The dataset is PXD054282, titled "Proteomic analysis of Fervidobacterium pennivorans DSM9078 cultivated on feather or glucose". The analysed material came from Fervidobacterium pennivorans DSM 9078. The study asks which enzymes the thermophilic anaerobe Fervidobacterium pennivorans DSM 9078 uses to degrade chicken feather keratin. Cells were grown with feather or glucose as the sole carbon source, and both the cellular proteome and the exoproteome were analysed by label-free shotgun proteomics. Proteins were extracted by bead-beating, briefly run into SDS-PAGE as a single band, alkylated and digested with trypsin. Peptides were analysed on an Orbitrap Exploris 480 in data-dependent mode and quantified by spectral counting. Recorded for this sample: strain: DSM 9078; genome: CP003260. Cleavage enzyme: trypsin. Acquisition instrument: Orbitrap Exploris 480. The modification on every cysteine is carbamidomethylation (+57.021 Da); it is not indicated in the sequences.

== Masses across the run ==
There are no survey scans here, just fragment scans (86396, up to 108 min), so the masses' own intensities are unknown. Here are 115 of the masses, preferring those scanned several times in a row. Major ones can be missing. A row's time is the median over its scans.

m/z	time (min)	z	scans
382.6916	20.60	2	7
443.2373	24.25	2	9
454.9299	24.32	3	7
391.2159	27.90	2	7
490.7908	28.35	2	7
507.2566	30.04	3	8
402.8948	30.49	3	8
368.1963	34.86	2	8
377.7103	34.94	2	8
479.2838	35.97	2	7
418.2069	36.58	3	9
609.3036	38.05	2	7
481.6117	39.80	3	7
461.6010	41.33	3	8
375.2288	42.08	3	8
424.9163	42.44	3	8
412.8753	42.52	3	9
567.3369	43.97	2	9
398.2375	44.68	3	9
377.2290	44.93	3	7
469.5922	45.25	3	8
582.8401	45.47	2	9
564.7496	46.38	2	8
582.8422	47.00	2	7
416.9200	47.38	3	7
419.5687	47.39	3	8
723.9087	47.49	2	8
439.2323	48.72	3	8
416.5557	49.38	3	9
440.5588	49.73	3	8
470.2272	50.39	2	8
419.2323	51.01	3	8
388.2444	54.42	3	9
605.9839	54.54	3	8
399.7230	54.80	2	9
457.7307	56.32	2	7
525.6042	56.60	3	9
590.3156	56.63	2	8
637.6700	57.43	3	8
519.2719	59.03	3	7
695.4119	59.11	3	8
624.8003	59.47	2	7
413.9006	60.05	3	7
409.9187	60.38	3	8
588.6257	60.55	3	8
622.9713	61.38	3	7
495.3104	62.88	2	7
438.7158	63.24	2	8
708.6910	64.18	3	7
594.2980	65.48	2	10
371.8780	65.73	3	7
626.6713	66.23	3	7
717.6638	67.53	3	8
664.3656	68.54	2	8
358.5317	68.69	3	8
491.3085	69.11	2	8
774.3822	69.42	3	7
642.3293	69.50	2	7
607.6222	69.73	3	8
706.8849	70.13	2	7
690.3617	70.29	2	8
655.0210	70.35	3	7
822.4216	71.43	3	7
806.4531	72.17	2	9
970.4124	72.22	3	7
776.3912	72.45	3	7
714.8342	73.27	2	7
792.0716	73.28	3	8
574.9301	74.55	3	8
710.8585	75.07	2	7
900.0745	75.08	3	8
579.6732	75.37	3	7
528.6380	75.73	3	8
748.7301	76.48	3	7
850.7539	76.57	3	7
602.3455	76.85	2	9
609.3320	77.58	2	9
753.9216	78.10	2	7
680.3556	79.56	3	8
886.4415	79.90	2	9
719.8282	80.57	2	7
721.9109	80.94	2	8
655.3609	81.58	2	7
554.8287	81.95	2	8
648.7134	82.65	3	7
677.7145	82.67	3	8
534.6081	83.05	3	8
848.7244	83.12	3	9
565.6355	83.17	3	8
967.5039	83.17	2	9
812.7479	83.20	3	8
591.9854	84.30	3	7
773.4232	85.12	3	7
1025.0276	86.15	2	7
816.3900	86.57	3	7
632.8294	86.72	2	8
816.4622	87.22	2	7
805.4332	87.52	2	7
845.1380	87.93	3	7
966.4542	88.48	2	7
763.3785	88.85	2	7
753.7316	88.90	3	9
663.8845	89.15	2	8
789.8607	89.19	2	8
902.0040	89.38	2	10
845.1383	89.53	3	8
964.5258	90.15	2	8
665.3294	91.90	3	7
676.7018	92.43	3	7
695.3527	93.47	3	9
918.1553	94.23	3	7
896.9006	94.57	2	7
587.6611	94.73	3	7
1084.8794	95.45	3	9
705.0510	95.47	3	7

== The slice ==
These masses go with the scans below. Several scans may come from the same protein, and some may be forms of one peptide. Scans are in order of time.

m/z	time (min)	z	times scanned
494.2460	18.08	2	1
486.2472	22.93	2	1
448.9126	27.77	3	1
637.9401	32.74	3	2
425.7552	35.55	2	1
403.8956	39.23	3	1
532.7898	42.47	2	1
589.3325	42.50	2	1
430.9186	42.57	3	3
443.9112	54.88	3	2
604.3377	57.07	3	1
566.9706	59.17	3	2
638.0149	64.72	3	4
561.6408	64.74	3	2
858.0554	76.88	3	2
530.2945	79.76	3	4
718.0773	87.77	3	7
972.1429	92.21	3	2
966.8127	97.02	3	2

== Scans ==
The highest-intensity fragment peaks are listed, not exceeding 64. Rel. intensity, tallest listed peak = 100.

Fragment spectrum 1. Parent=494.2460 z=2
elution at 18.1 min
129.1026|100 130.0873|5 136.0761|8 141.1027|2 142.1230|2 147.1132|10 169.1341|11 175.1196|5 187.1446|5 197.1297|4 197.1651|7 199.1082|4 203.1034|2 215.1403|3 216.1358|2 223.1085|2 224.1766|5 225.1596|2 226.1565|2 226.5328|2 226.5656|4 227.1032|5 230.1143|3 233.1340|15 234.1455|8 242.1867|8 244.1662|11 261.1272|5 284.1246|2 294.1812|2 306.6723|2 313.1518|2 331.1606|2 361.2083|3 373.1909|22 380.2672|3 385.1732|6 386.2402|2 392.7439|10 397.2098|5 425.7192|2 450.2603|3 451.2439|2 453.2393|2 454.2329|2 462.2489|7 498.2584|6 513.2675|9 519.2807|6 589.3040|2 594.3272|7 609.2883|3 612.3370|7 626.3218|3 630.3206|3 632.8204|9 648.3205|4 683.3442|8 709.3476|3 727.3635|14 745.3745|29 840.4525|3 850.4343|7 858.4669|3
Peak labels:
147.1132	y1
234.1455	y2
397.2098	y3
498.2584	y4
626.3218	y5
727.3635	y6
840.4525	y7
261.1272	b2
129.1026	y1-H2O
130.0873	y1-NH3
216.1358	y2-H2O
609.2883	y5-NH3
709.3476	y6-H2O
197.1297	b2-CH4SO
233.1340	a2
462.2489	parent-CH4SO^2
313.1518	TQT-H2O internal
331.1606	TQT internal
136.0761	immonium Y
Best candidate: M[Oxidation]LTQTYSK
ID confidence: confident, 99%
From: NADH-quinone oxidoreductase, E subunit (Ferpe_0860, H9UBT1)

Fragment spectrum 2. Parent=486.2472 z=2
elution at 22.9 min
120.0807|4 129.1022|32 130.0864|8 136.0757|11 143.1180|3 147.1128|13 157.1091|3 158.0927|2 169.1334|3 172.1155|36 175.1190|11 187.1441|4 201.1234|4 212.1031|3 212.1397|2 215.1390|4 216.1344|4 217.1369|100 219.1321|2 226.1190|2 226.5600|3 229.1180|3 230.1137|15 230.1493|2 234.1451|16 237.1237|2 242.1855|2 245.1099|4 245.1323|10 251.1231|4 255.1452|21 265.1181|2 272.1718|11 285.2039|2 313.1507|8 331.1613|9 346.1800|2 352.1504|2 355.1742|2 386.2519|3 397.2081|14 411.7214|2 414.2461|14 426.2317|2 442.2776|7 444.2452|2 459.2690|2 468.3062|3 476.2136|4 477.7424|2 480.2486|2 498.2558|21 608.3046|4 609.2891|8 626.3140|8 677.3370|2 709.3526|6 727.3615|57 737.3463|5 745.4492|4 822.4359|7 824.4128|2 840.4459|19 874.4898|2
Compared with scan 1, the neutral mass is about 16.00 Da lighter. The peaks in common include that scan's y1, y2, y3, y4, y5, y6 and y7. Moved by the same mass: that scan's b2 to 245.1323.
Peak labels:
147.1128	y1
234.1451	y2
397.2081	y3
498.2558	y4
626.3140	y5
727.3615	y6
840.4459	y7
245.1323	b2
346.1800	b3
129.1022	y1-H2O
130.0864	y1-NH3
216.1344	y2-H2O
480.2486	y4-H2O
608.3046	y5-H2O
609.2891	y5-NH3
709.3526	y6-H2O
822.4359	y7-H2O
411.7214	y7-H2O^2
217.1369	a2
187.1441	LT-CO internal
212.1031	TQ-H2O internal
215.1390	LT internal
230.1137	TQ internal
237.1237	TY-CO internal
265.1181	TY internal
313.1507	TQT-H2O internal
331.1613	TQT internal
352.1504	TYS internal
444.2452	LTQT internal
136.0757	immonium Y
Best candidate: MLTQTYSK
ID confidence: confident, 99%
From: NADH-quinone oxidoreductase, E subunit (Ferpe_0860, H9UBT1)

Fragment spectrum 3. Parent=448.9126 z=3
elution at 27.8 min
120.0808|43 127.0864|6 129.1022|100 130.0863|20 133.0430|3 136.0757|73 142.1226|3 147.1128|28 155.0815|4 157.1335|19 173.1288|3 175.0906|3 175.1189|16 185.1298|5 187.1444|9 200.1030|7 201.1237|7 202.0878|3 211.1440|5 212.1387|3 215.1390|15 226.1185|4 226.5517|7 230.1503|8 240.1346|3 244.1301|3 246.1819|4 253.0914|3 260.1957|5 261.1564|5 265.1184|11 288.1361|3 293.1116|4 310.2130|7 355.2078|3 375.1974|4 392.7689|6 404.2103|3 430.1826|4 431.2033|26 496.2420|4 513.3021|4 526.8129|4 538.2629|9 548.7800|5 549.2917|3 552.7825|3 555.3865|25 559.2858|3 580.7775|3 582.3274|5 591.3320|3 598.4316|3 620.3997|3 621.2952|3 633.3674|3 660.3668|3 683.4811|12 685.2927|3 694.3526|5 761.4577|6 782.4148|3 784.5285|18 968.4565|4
Peak labels:
147.1128	y1
260.1957	y2
187.1444	y3^2
633.3674	y5
761.4577	y6
526.8129	y8^2
591.3320	y9^2
293.1116	b2
129.1022	y1-H2O
130.0863	y1-NH3
582.3274	y9-H2O^2
694.3526	b5-H2O
265.1184	a2
136.0757	immonium Y
Best candidate: YEYKKEMLIK
ID confidence: confident, 99%
From: NADH-quinone oxidoreductase, E subunit (Ferpe_0860, H9UBT1)
Further peaks fit a co-eluting peptide: ALKEAFM[Oxidation]YNNK, 3+, precursor 448.89. Ions: b2 185.1298, y2 261.1564, y3 375.1974, b5 513.3021, y4 538.2629, b6 660.3668, y5 685.2927

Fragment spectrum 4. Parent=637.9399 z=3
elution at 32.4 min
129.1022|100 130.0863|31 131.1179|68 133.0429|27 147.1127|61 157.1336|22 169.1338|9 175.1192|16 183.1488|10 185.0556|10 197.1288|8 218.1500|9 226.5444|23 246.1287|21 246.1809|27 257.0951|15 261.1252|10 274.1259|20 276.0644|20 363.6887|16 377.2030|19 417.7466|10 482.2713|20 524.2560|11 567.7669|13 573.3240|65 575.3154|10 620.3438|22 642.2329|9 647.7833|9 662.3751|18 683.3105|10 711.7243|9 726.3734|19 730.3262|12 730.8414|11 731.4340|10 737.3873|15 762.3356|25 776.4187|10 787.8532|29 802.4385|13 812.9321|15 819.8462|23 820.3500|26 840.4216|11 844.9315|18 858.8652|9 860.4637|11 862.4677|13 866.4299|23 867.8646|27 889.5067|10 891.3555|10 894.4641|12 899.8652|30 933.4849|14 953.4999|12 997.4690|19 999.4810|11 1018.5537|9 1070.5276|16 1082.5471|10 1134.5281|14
Peak labels:
147.1127	y1
246.1809	y2
737.3873	y7
866.4299	y8
997.4690	y9
1134.5281	y10
567.7669	y10^2
647.7833	y11^2
762.3356	y14^2
819.8462	y15^2
899.8652	y16^2
129.1022	y1-H2O
130.0863	y1-NH3
1070.5276	y10-CH4SO
787.8532	y15-CH4SO^2
867.8646	y16-CH4SO^2
891.3555	y16-NH3^2
246.1287	a2
133.0429	immonium C(cam)
820.3500	y15^2 13C
Best candidate: ICDGTACHMEGSM[Oxidation]SLVK
ID confidence: confident, 99%
From: NADH-quinone oxidoreductase, E subunit (Ferpe_0860, H9UBT1)

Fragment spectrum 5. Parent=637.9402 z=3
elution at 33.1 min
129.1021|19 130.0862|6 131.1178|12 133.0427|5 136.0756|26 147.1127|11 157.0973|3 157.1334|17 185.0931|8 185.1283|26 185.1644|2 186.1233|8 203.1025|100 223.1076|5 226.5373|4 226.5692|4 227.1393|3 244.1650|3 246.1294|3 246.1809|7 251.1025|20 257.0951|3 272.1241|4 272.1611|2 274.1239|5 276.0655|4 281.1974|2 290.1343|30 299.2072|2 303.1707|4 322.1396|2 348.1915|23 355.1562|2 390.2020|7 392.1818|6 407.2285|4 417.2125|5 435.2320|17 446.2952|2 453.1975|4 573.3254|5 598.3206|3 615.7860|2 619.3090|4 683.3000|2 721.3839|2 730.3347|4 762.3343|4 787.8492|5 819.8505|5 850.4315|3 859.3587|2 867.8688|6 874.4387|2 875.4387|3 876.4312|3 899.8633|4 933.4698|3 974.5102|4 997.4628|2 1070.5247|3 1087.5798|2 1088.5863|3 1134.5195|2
Same precursor as scan 4. A modification may sit on another residue here, which would move the fragments between the two sites. The peaks in common include scan 4's y1, y2, y9, y10, y14^2, y15^2 and y16^2.
Peak labels:
147.1127	y1
246.1809	y2
446.2952	y4
721.3839	y7
850.4315	y8
997.4628	y9
1134.5195	y10
683.3000	y12^2
762.3343	y14^2
819.8505	y15^2
899.8633	y16^2
274.1239	b2
129.1021	y1-H2O
130.0862	y1-NH3
933.4698	y9-CH4SO
1070.5247	y10-CH4SO
730.3347	y14-CH4SO^2
787.8492	y15-CH4SO^2
867.8688	y16-CH4SO^2
246.1294	a2
133.0427	immonium C(cam)
Best candidate: ICDGTACHM[Oxidation]EGSMSLVK
ID confidence: probable, 90%
From: NADH-quinone oxidoreductase, E subunit (Ferpe_0860, H9UBT1)

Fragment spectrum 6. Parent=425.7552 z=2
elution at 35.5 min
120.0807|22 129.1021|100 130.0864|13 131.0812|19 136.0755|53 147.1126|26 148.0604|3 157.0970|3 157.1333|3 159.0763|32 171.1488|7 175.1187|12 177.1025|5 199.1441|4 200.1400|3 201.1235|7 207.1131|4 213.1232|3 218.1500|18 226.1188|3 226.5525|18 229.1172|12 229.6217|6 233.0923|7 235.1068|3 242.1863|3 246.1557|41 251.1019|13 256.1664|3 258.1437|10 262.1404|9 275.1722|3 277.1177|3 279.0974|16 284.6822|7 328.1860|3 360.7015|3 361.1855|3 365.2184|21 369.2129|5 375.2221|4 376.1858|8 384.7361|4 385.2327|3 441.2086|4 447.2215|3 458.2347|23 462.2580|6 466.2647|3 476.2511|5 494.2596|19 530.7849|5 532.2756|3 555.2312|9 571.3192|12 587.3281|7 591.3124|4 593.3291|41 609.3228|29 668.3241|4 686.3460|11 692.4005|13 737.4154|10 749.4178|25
Peak labels:
147.1126	y1
262.1404	y2
375.2221	y3
462.2580	y4
609.3228	y5
737.4154	y6
369.2129	y6^2
242.1863	b2
129.1021	y1-H2O
130.0864	y1-NH3
591.3124	y5-H2O
360.7015	y6-NH3^2
120.0807	immonium F
Best candidate: LKFSLDK
ID confidence: confident, 98%
From: NADH-quinone oxidoreductase, E subunit (Ferpe_0860, H9UBT1)

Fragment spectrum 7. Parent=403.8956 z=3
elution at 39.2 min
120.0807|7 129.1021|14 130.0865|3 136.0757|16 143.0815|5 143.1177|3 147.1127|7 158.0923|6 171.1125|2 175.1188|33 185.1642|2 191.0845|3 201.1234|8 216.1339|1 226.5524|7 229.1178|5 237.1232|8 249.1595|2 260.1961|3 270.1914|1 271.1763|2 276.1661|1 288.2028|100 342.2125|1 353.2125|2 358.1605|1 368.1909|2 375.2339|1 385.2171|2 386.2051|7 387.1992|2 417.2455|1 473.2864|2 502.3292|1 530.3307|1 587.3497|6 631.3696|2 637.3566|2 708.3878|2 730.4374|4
Peak labels:
147.1127	y1
260.1961	y2
502.3292	y4
631.3696	y5
730.4374	y6
473.2864	y8^2
129.1021	y1-H2O
130.0865	y1-NH3
237.1232	a2
136.0757	immonium Y
Best candidate: TYSKVEEILK
ID confidence: confident, 99%
From: NADH-quinone oxidoreductase, E subunit (Ferpe_0860, H9UBT1)

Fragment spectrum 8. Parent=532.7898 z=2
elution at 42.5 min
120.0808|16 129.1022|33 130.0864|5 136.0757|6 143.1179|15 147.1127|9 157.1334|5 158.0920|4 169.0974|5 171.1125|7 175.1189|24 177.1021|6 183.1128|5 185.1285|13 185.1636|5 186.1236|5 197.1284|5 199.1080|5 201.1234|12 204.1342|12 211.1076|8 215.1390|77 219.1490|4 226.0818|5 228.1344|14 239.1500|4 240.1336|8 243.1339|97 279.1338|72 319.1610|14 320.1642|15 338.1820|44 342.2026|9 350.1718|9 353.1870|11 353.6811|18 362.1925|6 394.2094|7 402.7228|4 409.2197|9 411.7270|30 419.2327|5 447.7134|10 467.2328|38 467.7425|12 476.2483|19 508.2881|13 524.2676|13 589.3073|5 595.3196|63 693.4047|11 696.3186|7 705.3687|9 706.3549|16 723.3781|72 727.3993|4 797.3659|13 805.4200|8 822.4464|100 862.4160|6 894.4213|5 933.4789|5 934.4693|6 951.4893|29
Peak labels:
175.1189	y1
338.1820	y2
595.3196	y4
723.3781	y5
362.1925	y5^2
822.4464	y6
411.7270	y6^2
951.4893	y7
476.2483	y7^2
243.1339	b2
342.2026	b3
727.3993	b6
158.0920	y1-NH3
705.3687	y5-H2O
706.3549	y5-NH3
353.1870	y5-H2O^2
353.6811	y5-NH3^2
805.4200	y6-NH3
402.7228	y6-H2O^2
933.4789	y7-H2O
934.4693	y7-NH3
215.1390	a2
228.1344	VQ internal
136.0757	immonium Y
Best candidate: LEVQKEYR
ID confidence: confident, 99%
From: NADH-quinone oxidoreductase, E subunit (Ferpe_0860, H9UBT1)

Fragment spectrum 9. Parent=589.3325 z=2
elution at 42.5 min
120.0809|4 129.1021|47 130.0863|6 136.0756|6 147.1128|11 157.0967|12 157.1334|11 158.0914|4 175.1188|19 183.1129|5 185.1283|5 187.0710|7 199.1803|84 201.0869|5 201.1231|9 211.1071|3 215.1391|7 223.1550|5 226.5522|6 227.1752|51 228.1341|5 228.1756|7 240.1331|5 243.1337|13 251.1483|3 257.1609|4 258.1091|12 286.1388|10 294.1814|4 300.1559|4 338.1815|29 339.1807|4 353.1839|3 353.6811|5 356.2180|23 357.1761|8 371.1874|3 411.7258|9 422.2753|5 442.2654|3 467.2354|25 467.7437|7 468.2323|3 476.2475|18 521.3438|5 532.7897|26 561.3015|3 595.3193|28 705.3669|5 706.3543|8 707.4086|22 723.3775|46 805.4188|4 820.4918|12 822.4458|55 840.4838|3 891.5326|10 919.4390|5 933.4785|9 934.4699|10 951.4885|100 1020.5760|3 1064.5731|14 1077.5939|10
Compared with scan 8, the neutral mass is about 113.09 Da heavier. Recurring here: scan 8's y1, y2, y4, y5, y6, y6^2, y7 and y7^2. Moved by the same mass: that scan's b2 to 356.2180 (b3 here), b6 to 840.4838 (b7 here).
Peak labels:
175.1188	y1
338.1815	y2
595.3193	y4
723.3775	y5
822.4458	y6
411.7258	y6^2
951.4885	y7
476.2475	y7^2
1064.5731	y8
532.7897	y8^2
227.1752	b2
356.2180	b3
840.4838	b7
158.0914	y1-NH3
705.3669	y5-H2O
706.3543	y5-NH3
353.1839	y5-H2O^2
353.6811	y5-NH3^2
805.4188	y6-NH3
933.4785	y7-H2O
934.4699	y7-NH3
199.1803	a2
215.1391	LE-CO internal
228.1341	VQ internal
243.1337	LE internal
257.1609	QK internal
357.1761	EVQ internal
136.0756	immonium Y
Best candidate: LLEVQKEYR
ID confidence: confident, 99%
From: NADH-quinone oxidoreductase, E subunit (Ferpe_0860, H9UBT1)

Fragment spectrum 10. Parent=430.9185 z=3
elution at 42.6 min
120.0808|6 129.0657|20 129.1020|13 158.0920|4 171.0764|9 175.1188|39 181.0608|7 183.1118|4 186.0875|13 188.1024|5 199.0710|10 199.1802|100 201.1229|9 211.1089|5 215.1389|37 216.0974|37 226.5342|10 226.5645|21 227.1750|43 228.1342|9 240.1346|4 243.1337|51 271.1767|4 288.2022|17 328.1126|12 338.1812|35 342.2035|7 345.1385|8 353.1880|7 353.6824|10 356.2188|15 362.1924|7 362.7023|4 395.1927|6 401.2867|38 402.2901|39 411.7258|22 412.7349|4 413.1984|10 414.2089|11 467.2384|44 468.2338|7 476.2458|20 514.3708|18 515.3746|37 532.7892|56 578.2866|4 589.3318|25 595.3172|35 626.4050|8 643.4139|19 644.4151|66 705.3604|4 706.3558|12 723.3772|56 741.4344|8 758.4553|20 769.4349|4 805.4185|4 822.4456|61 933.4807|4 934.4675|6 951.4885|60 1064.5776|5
Against scan 9, this peptide measures about 113.08 Da heavier. Shared peaks include that scan's y4, y5, y6, y6^2, y7, y7^2, y8 and y8^2.
Peak labels:
175.1188	y1
338.1812	y2
595.3172	y4
723.3772	y5
362.1924	y5^2
822.4456	y6
411.7258	y6^2
951.4885	y7
476.2458	y7^2
1064.5776	y8
532.7892	y8^2
589.3318	y9^2
227.1750	b2
158.0920	y1-NH3
578.2866	y4-NH3
705.3604	y5-H2O
706.3558	y5-NH3
353.1880	y5-H2O^2
353.6824	y5-NH3^2
805.4185	y6-NH3
933.4807	y7-H2O
934.4675	y7-NH3
467.2384	y7-H2O^2
199.1802	a2
215.1389	LE-CO internal
228.1342	VQ internal
243.1337	LE internal
342.2035	LEV internal
356.2188	LLE internal
Best candidate: ILLEVQKEYR
ID confidence: confident, 99%
From: NADH-quinone oxidoreductase, E subunit (Ferpe_0860, H9UBT1)
Further peaks fit a co-eluting peptide: TNELLLR, 2+, precursor 429.76. Ions: b2 216.0974, y2 288.2022, b3 345.1385, y3 401.2867, y4 514.3708, y5 643.4139

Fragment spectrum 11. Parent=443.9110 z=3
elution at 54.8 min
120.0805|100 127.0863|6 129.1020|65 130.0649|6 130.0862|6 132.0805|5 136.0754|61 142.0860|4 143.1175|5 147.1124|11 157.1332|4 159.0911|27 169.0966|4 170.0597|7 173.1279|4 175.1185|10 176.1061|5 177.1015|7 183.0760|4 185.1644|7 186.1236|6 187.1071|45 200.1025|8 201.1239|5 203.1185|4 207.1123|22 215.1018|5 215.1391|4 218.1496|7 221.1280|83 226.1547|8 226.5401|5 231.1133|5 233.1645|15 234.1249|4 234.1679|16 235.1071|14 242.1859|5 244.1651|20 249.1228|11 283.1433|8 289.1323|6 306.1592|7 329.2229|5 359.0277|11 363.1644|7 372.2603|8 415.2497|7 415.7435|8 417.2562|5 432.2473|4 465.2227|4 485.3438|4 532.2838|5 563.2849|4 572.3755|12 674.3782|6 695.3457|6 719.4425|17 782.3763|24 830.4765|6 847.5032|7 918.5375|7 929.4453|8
Peak labels:
147.1124	y1
244.1651	y2
372.2603	y3
485.3438	y4
572.3755	y5
719.4425	y6
847.5032	y7
918.5375	y8
249.1228	b2
129.1020	y1-H2O
130.0862	y1-NH3
226.1547	y2-H2O
830.4765	y7-NH3
415.2497	y7-H2O^2
415.7435	y7-NH3^2
231.1133	b2-H2O
221.1280	a2
173.1279	SL-CO internal
200.1025	AQ internal
201.1239	SL internal
207.1123	YA-CO internal
235.1071	YA internal
242.1859	LK internal
363.1644	YAQ internal
120.0805	immonium F
136.0754	immonium Y
Best candidate: TFYAQFSLKPK
ID confidence: confident, 99%
From: NADH-quinone oxidoreductase, E subunit (Ferpe_0860, H9UBT1)

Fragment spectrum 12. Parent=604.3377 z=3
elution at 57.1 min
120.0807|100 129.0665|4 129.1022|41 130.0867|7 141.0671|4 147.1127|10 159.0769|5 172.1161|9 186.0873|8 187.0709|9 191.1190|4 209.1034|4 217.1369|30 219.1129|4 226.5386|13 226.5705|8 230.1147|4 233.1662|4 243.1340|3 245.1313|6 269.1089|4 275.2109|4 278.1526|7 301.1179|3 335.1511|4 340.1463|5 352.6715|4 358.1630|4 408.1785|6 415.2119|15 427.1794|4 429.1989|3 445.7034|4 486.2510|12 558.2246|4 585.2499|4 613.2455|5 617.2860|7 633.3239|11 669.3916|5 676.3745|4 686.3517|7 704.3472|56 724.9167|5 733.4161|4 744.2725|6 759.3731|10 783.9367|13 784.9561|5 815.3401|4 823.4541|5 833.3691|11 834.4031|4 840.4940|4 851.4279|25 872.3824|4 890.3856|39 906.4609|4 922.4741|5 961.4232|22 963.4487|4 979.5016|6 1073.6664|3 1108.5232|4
Compared with scan 2, this peptide measures about 839.51 Da heavier. The peaks in common include that scan's b2 and y1. Shifted by that mass: that scan's y2 to 1073.6664 (y9 here).
Peak labels:
147.1127	y1
275.2109	y2
1073.6664	y9
669.3916	y11^2
733.4161	y12^2
783.9367	y13^2
840.4940	y14^2
245.1313	b2
129.1022	y1-H2O
130.0867	y1-NH3
724.9167	y12-NH3^2
217.1369	a2
Best candidate: MLTQTYSKVEEILKK
ID confidence: probable, 90%
From: NADH-quinone oxidoreductase, E subunit (Ferpe_0860, H9UBT1)
Further peaks fit a co-eluting peptide: KFLEDAFAGESMAHMK, 3+, precursor 604.62. Ions: y2 278.1526, y3 415.2119, y4 486.2510, b5 633.3239, y7 833.3691, b7 851.4279, y8 890.3856, b8 922.4741, y9 961.4232

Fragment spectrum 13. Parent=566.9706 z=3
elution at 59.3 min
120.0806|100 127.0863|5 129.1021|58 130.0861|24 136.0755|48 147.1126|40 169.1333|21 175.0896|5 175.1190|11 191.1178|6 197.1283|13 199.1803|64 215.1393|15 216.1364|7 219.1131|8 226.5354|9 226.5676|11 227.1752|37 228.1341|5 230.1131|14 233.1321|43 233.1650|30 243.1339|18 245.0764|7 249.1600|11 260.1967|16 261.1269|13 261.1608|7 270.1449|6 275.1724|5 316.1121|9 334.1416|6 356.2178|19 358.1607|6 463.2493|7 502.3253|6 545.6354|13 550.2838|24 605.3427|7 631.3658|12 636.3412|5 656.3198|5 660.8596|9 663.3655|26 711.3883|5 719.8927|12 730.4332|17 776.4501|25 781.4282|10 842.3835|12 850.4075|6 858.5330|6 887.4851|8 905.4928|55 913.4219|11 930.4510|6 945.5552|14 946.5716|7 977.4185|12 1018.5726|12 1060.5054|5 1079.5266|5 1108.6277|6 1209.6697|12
Against scan 1, the neutral mass is about 711.41 Da heavier. Recurring here: scan 1's b2 and y1. Shifted by that mass: that scan's y2 to 945.5552 (y8 here), y3 to 1108.6277 (y9 here), y4 to 1209.6697 (y10 here).
Peak labels:
147.1126	y1
260.1967	y2
502.3253	y4
631.3658	y5
730.4332	y6
858.5330	y7
945.5552	y8
1108.6277	y9
1209.6697	y10
605.3427	y10^2
719.8927	y12^2
261.1269	b2
129.1021	y1-H2O
130.0861	y1-NH3
660.8596	y11-NH3^2
711.3883	y12-NH3^2
197.1283	b2-CH4SO
233.1321	a2
545.6354	parent-CH4SO^3
358.1607	VEE internal
136.0755	immonium Y
Best candidate: M[Oxidation]LTQTYSKVEEILK
ID confidence: confident, 99%
From: NADH-quinone oxidoreductase, E subunit (Ferpe_0860, H9UBT1)
Further peaks fit a co-eluting peptide: ILEILSSTQK, 2+, precursor 566.33. Ions: b2 227.1752, y2 275.1724, b3 356.2178, y4 463.2493, y5 550.2838, y6 663.3655, y7 776.4501, y8 905.4928, y9 1018.5726

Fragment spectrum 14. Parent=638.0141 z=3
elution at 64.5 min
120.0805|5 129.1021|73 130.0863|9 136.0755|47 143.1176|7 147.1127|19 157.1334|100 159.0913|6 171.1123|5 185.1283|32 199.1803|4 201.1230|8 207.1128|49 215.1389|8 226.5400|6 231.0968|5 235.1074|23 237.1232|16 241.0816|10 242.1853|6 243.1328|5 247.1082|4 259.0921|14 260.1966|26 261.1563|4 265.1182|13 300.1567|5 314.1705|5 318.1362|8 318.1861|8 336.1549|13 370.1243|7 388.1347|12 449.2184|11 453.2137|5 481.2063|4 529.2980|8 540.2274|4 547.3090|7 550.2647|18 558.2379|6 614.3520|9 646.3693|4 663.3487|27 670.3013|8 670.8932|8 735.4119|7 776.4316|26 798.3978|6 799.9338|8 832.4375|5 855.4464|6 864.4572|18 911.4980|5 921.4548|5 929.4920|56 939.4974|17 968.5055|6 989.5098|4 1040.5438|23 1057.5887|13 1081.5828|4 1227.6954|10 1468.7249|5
Peak labels:
147.1127	y1
260.1966	y2
547.3090	y5
832.4375	y8
929.4920	y9
1057.5887	y10
529.2980	y10^2
1227.6954	y12
614.3520	y12^2
670.8932	y13^2
735.4119	y14^2
799.9338	y15^2
864.4572	y16^2
185.1283	b2
314.1705	b3
855.4464	b8
129.1021	y1-H2O
130.0863	y1-NH3
242.1853	y2-H2O
157.1334	a2
143.1176	IG-CO internal
171.1123	IG internal
201.1230	VT internal
215.1389	IE-CO internal
231.0968	EE-CO internal
241.0816	EE-H2O internal
243.1328	IE internal
259.0921	EE internal
300.1567	EIG internal
370.1243	EEE-H2O internal
388.1347	EEE internal
Best candidate: AIEEEIGIKPGEVTADLK
ID confidence: confident, 99%
From: NADH-quinone oxidoreductase, E subunit (Ferpe_0860, H9UBT1)
Further peaks fit a co-eluting peptide: AYTYILTMGNK, 2+, precursor 637.83. Ions: b2 235.1074, y2 261.1563, b3 336.1549, y4 449.2184, y5 550.2647, y6 663.3487, y7 776.4316, y8 939.4974, y9 1040.5438

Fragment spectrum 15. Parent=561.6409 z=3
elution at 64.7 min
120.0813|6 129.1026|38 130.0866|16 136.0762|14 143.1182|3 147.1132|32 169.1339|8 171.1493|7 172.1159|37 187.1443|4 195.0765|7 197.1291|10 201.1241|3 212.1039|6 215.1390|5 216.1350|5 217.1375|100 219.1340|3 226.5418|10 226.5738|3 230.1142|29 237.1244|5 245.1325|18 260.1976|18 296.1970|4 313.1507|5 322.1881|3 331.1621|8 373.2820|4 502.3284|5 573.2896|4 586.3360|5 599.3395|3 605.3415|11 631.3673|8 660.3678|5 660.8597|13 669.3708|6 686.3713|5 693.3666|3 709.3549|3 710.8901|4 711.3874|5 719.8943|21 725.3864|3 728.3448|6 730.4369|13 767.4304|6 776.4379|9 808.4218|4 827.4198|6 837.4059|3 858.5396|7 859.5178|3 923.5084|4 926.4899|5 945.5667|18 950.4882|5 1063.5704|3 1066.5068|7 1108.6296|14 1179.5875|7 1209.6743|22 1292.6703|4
Compared with scan 13, this peptide measures about 15.99 Da lighter. Shared peaks include that scan's y5, y6, y7, y8, y9, y10, y10^2 and y12^2. Shifted by that mass: that scan's b2 to 245.1325.
Peak labels:
147.1132	y1
260.1976	y2
373.2820	y3
187.1443	y3^2
502.3284	y4
631.3673	y5
730.4369	y6
858.5396	y7
945.5667	y8
1108.6296	y9
1209.6743	y10
605.3415	y10^2
669.3708	y11^2
719.8943	y12^2
776.4379	y13^2
245.1325	b2
129.1026	y1-H2O
130.0866	y1-NH3
660.3678	y11-H2O^2
660.8597	y11-NH3^2
710.8901	y12-H2O^2
711.3874	y12-NH3^2
767.4304	y13-H2O^2
217.1375	a2
197.1291	LT-H2O internal
212.1039	TQ-H2O internal
215.1390	LT internal
216.1350	SK internal
230.1142	TQ internal
313.1507	TQT-H2O internal
331.1621	TQT internal
136.0762	immonium Y
Best candidate: MLTQTYSKVEEILK
ID confidence: confident, 99%
From: NADH-quinone oxidoreductase, E subunit (Ferpe_0860, H9UBT1)

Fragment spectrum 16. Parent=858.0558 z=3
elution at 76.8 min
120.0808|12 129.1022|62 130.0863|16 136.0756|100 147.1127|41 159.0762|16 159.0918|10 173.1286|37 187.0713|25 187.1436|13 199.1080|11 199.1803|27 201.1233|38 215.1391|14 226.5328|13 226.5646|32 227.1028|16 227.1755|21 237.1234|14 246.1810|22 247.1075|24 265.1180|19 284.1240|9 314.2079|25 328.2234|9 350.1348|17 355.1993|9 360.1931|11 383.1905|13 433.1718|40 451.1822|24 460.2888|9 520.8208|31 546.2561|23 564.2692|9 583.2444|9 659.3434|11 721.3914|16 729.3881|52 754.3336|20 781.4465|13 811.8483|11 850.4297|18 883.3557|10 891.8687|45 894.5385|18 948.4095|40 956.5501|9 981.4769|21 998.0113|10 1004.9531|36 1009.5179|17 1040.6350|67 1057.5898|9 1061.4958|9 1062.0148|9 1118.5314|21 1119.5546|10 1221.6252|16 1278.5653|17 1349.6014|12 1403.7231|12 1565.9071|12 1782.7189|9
Compared with scan 5, the neutral mass is about 660.35 Da heavier. Shared peaks include that scan's y1, y2, y7 and y8.
Peak labels:
147.1127	y1
246.1810	y2
721.3914	y7
850.4297	y8
981.4769	y9
1118.5314	y10
1278.5653	y11
1349.6014	y12
754.3336	y14^2
811.8483	y15^2
1782.7189	y16
891.8687	y16^2
948.4095	y17^2
1004.9531	y18^2
1061.4958	y19^2
187.0713	b2
350.1348	b3
451.1822	b4
564.2692	b5
129.1022	y1-H2O
130.0863	y1-NH3
215.1391	y4-NH3^2
883.3557	y16-NH3^2
433.1718	b4-H2O
546.2561	b5-H2O
659.3434	b6-H2O
159.0762	a2
173.1286	SL-CO internal
199.1803	IL-CO internal
201.1233	SL internal
227.1755	IL internal
237.1234	YT-CO internal
247.1075	YT-H2O internal
265.1180	YT internal
328.2234	TIL internal
136.0756	immonium Y
Best candidate: GEYTILICDGTACHMEGSMSLVK
ID confidence: confident, 99%
From: NADH-quinone oxidoreductase, E subunit (Ferpe_0860, H9UBT1)

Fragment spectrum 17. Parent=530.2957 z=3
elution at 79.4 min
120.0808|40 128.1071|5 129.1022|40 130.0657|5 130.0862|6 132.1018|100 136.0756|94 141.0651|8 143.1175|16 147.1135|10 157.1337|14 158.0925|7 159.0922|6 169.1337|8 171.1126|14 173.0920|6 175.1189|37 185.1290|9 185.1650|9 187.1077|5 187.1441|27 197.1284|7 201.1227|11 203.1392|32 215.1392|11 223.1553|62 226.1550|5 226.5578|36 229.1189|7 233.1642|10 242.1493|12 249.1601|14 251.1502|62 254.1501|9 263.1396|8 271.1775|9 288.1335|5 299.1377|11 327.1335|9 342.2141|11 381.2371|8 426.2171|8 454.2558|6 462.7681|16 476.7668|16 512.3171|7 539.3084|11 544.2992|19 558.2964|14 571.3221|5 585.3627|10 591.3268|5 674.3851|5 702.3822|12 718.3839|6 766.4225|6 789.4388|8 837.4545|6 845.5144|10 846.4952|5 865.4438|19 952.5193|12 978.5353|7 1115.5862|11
Peak labels:
132.1018	y1
203.1392	y2
251.1502	b2
591.3268	b5
952.5193	b8
476.7668	b8^2
1115.5862	b9
558.2964	b9^2
185.1290	y2-H2O
223.1553	a2
702.3822	PKDVVY internal
136.0756	immonium Y
Best candidate: HIPKDVVYYIGTAL
ID confidence: likely, 80%
From: NADH-quinone oxidoreductase, E subunit (Ferpe_0860, H9UBT1), if the peptide is right

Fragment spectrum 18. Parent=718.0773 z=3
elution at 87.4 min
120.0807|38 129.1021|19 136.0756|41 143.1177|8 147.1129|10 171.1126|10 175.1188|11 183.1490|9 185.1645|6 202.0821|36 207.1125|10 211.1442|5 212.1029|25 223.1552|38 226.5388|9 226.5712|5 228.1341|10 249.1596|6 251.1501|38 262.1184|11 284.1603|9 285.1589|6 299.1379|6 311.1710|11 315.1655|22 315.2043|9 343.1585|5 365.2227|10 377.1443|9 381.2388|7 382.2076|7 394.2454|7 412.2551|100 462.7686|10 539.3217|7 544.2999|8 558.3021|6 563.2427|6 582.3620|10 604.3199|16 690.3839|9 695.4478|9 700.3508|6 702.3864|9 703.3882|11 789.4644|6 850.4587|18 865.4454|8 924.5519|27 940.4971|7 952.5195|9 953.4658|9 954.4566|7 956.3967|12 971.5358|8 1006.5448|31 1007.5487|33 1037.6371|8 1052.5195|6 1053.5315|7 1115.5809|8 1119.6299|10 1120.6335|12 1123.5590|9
Peak labels:
147.1129	y1
315.2043	y3
412.2551	y4
582.3620	y6
695.4478	y7
924.5519	y10
1037.6371	y11
251.1501	b2
690.3839	b6
789.4644	b7
952.5195	b8
1115.5809	b9
558.3021	b9^2
129.1021	y1-H2O
394.2454	y4-H2O
223.1552	a2
539.3217	PKDVV internal
702.3864	PKDVVY internal
136.0756	immonium Y
Best candidate: HIPKDVVYYIGTALGIPPAK
ID confidence: confident, 99%
From: NADH-quinone oxidoreductase, E subunit (Ferpe_0860, H9UBT1)

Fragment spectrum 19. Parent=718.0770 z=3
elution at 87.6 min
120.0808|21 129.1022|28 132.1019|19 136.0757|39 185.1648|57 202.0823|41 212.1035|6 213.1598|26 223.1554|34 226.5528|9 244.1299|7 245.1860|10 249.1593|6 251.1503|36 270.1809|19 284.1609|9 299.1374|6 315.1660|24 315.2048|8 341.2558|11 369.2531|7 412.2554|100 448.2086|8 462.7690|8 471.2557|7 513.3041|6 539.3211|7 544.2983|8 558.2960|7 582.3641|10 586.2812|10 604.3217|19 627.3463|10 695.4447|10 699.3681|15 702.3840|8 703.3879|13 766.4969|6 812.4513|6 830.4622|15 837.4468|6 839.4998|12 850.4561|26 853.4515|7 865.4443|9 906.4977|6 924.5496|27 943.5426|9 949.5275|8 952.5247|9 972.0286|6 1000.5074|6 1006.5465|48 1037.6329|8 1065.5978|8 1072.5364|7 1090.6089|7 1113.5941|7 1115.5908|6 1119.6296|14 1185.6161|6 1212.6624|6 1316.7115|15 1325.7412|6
The same precursor as scan 18 and at about the same time. The peaks in common include that scan's b9, b9^2, y3, y4, y6, y7, y10 and y11.
Peak labels:
315.2048	y3
412.2554	y4
582.3641	y6
695.4447	y7
924.5496	y10
1037.6329	y11
251.1503	b2
952.5247	b8
1115.5908	b9
558.2960	b9^2
129.1022	y1-H2O
830.4622	y16-NH3^2
223.1554	a2
539.3211	PKDVV internal
702.3840	PKDVVY internal
136.0757	immonium Y
Best candidate: HIPKDVVYYIGTALGIPPAK
ID confidence: probable, 90%
From: NADH-quinone oxidoreductase, E subunit (Ferpe_0860, H9UBT1)

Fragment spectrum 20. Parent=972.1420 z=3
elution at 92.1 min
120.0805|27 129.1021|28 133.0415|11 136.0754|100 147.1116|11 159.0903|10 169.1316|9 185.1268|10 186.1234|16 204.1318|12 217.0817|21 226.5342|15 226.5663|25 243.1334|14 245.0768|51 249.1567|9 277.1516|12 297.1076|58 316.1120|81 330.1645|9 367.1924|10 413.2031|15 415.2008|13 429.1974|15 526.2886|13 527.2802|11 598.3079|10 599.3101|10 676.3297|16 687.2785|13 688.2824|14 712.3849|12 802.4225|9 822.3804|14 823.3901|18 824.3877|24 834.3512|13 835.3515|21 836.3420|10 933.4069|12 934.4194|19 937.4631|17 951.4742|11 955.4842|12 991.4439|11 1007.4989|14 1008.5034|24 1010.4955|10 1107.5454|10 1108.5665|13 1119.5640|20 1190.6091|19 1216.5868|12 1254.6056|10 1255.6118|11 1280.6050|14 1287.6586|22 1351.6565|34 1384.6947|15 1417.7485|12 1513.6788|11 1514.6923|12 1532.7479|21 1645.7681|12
Peak labels:
147.1116	y1
204.1318	y2
367.1924	y3
824.3877	y7
937.4631	y8
1254.6056	y11
1351.6565	y12
676.3297	y12^2
129.1021	y1-H2O
186.1234	y2-H2O
1119.5640	y10-CH4SO
1190.6091	y11-CH4SO
1287.6586	y12-CH4SO
1216.5868	b23-NH3^2
415.2008	PAM[Oxidation]V internal
120.0805	immonium F
133.0415	immonium C(cam)
136.0754	immonium Y
1255.6118	y11 13C
Best candidate: FSLDKVGCLGACALAPAM[Oxidation]VINDEVYGK
ID confidence: probable, 90%
From: NADH-quinone oxidoreductase, E subunit (Ferpe_0860, H9UBT1)

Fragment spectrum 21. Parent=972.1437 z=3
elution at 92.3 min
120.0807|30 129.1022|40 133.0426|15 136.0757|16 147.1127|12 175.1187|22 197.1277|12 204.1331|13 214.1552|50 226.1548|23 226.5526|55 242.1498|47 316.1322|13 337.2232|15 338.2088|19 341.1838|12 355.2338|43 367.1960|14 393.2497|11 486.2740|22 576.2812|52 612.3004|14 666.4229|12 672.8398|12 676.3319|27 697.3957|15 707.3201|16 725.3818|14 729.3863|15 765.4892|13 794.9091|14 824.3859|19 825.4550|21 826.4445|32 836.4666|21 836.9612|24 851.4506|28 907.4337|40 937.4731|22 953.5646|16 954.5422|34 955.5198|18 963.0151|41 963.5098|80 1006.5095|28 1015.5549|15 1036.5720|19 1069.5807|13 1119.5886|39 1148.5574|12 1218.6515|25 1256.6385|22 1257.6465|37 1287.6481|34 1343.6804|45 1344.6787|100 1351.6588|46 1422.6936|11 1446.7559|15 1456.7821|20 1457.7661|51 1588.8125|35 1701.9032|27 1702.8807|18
Same precursor as scan 20 and at about the same time. Shared peaks include that scan's y1, y2, y3, y7, y8, y12 and y12^2.
Peak labels:
147.1127	y1
204.1331	y2
367.1960	y3
824.3859	y7
937.4731	y8
1351.6588	y12
676.3319	y12^2
1422.6936	y13
907.4337	b8
1148.5574	b11
129.1022	y1-H2O
1588.8125	y15-H2O
794.9091	y15-H2O^2
729.3863	b7-H2O
120.0807	immonium F
133.0426	immonium C(cam)
136.0757	immonium Y
Best candidate: FSLDKVGCLGACALAPAM[Oxidation]VINDEVYGK
ID confidence: probable, 90%
From: NADH-quinone oxidoreductase, E subunit (Ferpe_0860, H9UBT1)

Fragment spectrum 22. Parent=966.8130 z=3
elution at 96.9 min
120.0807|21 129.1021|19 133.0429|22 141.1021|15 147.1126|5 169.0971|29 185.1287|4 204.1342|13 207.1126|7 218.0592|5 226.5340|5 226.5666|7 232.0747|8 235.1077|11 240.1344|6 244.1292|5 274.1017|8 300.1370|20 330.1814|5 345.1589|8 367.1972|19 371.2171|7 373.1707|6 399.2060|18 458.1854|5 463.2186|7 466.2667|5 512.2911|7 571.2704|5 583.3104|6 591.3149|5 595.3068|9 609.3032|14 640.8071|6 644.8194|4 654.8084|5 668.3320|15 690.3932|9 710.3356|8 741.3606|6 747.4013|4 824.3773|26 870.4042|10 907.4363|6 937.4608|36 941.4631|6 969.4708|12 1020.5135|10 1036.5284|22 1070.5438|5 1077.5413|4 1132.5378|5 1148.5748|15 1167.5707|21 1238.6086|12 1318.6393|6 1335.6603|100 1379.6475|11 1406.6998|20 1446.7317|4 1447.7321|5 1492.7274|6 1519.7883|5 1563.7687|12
Compared with scan 20, this peptide measures about 15.99 Da lighter. Shared peaks include that scan's y1, y2, y3, y7 and y8. Moved by the same mass, divided by the ion's charge: that scan's y11 to 1238.6086, y12 to 1335.6603, y12^2 to 668.3320.
Peak labels:
147.1126	y1
204.1342	y2
367.1972	y3
466.2667	y4
595.3068	y5
710.3356	y6
824.3773	y7
937.4608	y8
1036.5284	y9
1167.5707	y10
1238.6086	y11
1335.6603	y12
668.3320	y12^2
1406.6998	y13
1519.7883	y14
235.1077	b2
463.2186	b4
591.3149	b5
747.4013	b7
907.4363	b8
1020.5135	b9
1077.5413	b10
1148.5748	b11
654.8084	b12^2
1379.6475	b13
1492.7274	b14
1563.7687	b15
129.1021	y1-H2O
1318.6393	y12-NH3
330.1814	b3-H2O
207.1126	a2
141.1021	AP-CO internal
169.0971	AP internal
185.1287	AL internal
218.0592	GC internal
232.0747	AC internal
240.1344	APA internal
244.1292	DK internal
300.1370	PAM internal
345.1589	CAL internal
399.2060	PAMV internal
458.1854	NDEV internal
512.2911	PAMVI internal
120.0807	immonium F
133.0429	immonium C(cam)
Best candidate: FSLDKVGCLGACALAPAMVINDEVYGK
ID confidence: confident, 99%
From: NADH-quinone oxidoreductase, E subunit (Ferpe_0860, H9UBT1)

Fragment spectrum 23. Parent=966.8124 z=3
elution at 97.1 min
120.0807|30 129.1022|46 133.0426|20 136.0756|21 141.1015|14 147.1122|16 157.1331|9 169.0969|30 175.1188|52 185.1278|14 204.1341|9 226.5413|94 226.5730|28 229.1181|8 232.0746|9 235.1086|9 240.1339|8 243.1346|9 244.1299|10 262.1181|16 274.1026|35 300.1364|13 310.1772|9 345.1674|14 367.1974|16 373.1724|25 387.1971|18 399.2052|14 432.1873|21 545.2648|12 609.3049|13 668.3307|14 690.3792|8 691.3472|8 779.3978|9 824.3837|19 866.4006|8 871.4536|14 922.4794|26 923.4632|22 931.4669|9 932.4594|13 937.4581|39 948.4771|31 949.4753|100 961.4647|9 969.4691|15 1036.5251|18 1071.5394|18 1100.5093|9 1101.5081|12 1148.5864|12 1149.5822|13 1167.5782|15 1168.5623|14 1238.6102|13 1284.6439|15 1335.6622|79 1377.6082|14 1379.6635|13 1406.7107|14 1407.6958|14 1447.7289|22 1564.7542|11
The same precursor as scan 22 and at about the same time. The peaks in common include that scan's y7, y8, y9, y10, y11, y12, y12^2 and y13.
Peak labels:
147.1122	y1
204.1341	y2
367.1974	y3
824.3837	y7
937.4581	y8
1036.5251	y9
1167.5782	y10
1238.6102	y11
1335.6622	y12
668.3307	y12^2
1406.7107	y13
235.1086	b2
690.3792	b6
1148.5864	b11
1379.6635	b13
129.1022	y1-H2O
1149.5822	y10-H2O
240.1339	APA internal
300.1364	PAM internal
399.2052	PAMV internal
120.0807	immonium F
133.0426	immonium C(cam)
136.0756	immonium Y
Best candidate: FSLDKVGCLGACALAPAMVINDEVYGK
ID confidence: confident, 99%
From: NADH-quinone oxidoreductase, E subunit (Ferpe_0860, H9UBT1)

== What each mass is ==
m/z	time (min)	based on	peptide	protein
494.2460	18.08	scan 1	M[Oxidation]LTQTYSK	NADH-quinone oxidoreductase, E subunit (H9UBT1)
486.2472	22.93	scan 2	MLTQTYSK	NADH-quinone oxidoreductase, E subunit (H9UBT1)
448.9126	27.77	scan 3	YEYKKEMLIK	NADH-quinone oxidoreductase, E subunit (H9UBT1)
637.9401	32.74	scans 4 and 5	ICDGTACHMEGSM[Oxidation]SLVK	NADH-quinone oxidoreductase, E subunit (H9UBT1)
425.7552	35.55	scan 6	LKFSLDK	NADH-quinone oxidoreductase, E subunit (H9UBT1)
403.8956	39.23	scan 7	TYSKVEEILK	NADH-quinone oxidoreductase, E subunit (H9UBT1)
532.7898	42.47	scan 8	LEVQKEYR	NADH-quinone oxidoreductase, E subunit (H9UBT1)
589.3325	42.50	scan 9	LLEVQKEYR	NADH-quinone oxidoreductase, E subunit (H9UBT1)
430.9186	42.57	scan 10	ILLEVQKEYR	NADH-quinone oxidoreductase, E subunit (H9UBT1)
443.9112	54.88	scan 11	TFYAQFSLKPK	NADH-quinone oxidoreductase, E subunit (H9UBT1)
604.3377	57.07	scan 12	MLTQTYSKVEEILKK	NADH-quinone oxidoreductase, E subunit (H9UBT1)
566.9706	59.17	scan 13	M[Oxidation]LTQTYSKVEEILK	NADH-quinone oxidoreductase, E subunit (H9UBT1)
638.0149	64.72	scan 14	AIEEEIGIKPGEVTADLK	NADH-quinone oxidoreductase, E subunit (H9UBT1)
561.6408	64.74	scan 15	MLTQTYSKVEEILK	NADH-quinone oxidoreductase, E subunit (H9UBT1)
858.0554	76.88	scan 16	GEYTILICDGTACHMEGSMSLVK	NADH-quinone oxidoreductase, E subunit (H9UBT1)
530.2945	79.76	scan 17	HIPKDVVYYIGTAL (uncertain)	NADH-quinone oxidoreductase, E subunit (H9UBT1), if the peptide is right
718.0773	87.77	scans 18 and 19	HIPKDVVYYIGTALGIPPAK	NADH-quinone oxidoreductase, E subunit (H9UBT1)
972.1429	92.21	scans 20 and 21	FSLDKVGCLGACALAPAM[Oxidation]VINDEVYGK	NADH-quinone oxidoreductase, E subunit (H9UBT1)
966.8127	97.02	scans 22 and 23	FSLDKVGCLGACALAPAMVINDEVYGK	NADH-quinone oxidoreductase, E subunit (H9UBT1)

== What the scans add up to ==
- Scans 1, 2, 3, 4, 5, 6, 7, 8, 9, 10, 11, 12, 13, 14, 15, 16, 18, 19, 20, 21, 22 and 23: 15 peptides of NADH-quinone oxidoreductase, E subunit (Ferpe_0860, H9UBT1). These scans cover residues 1-55 and 61-139 of its 160 residues. Scan 17 may belong here too.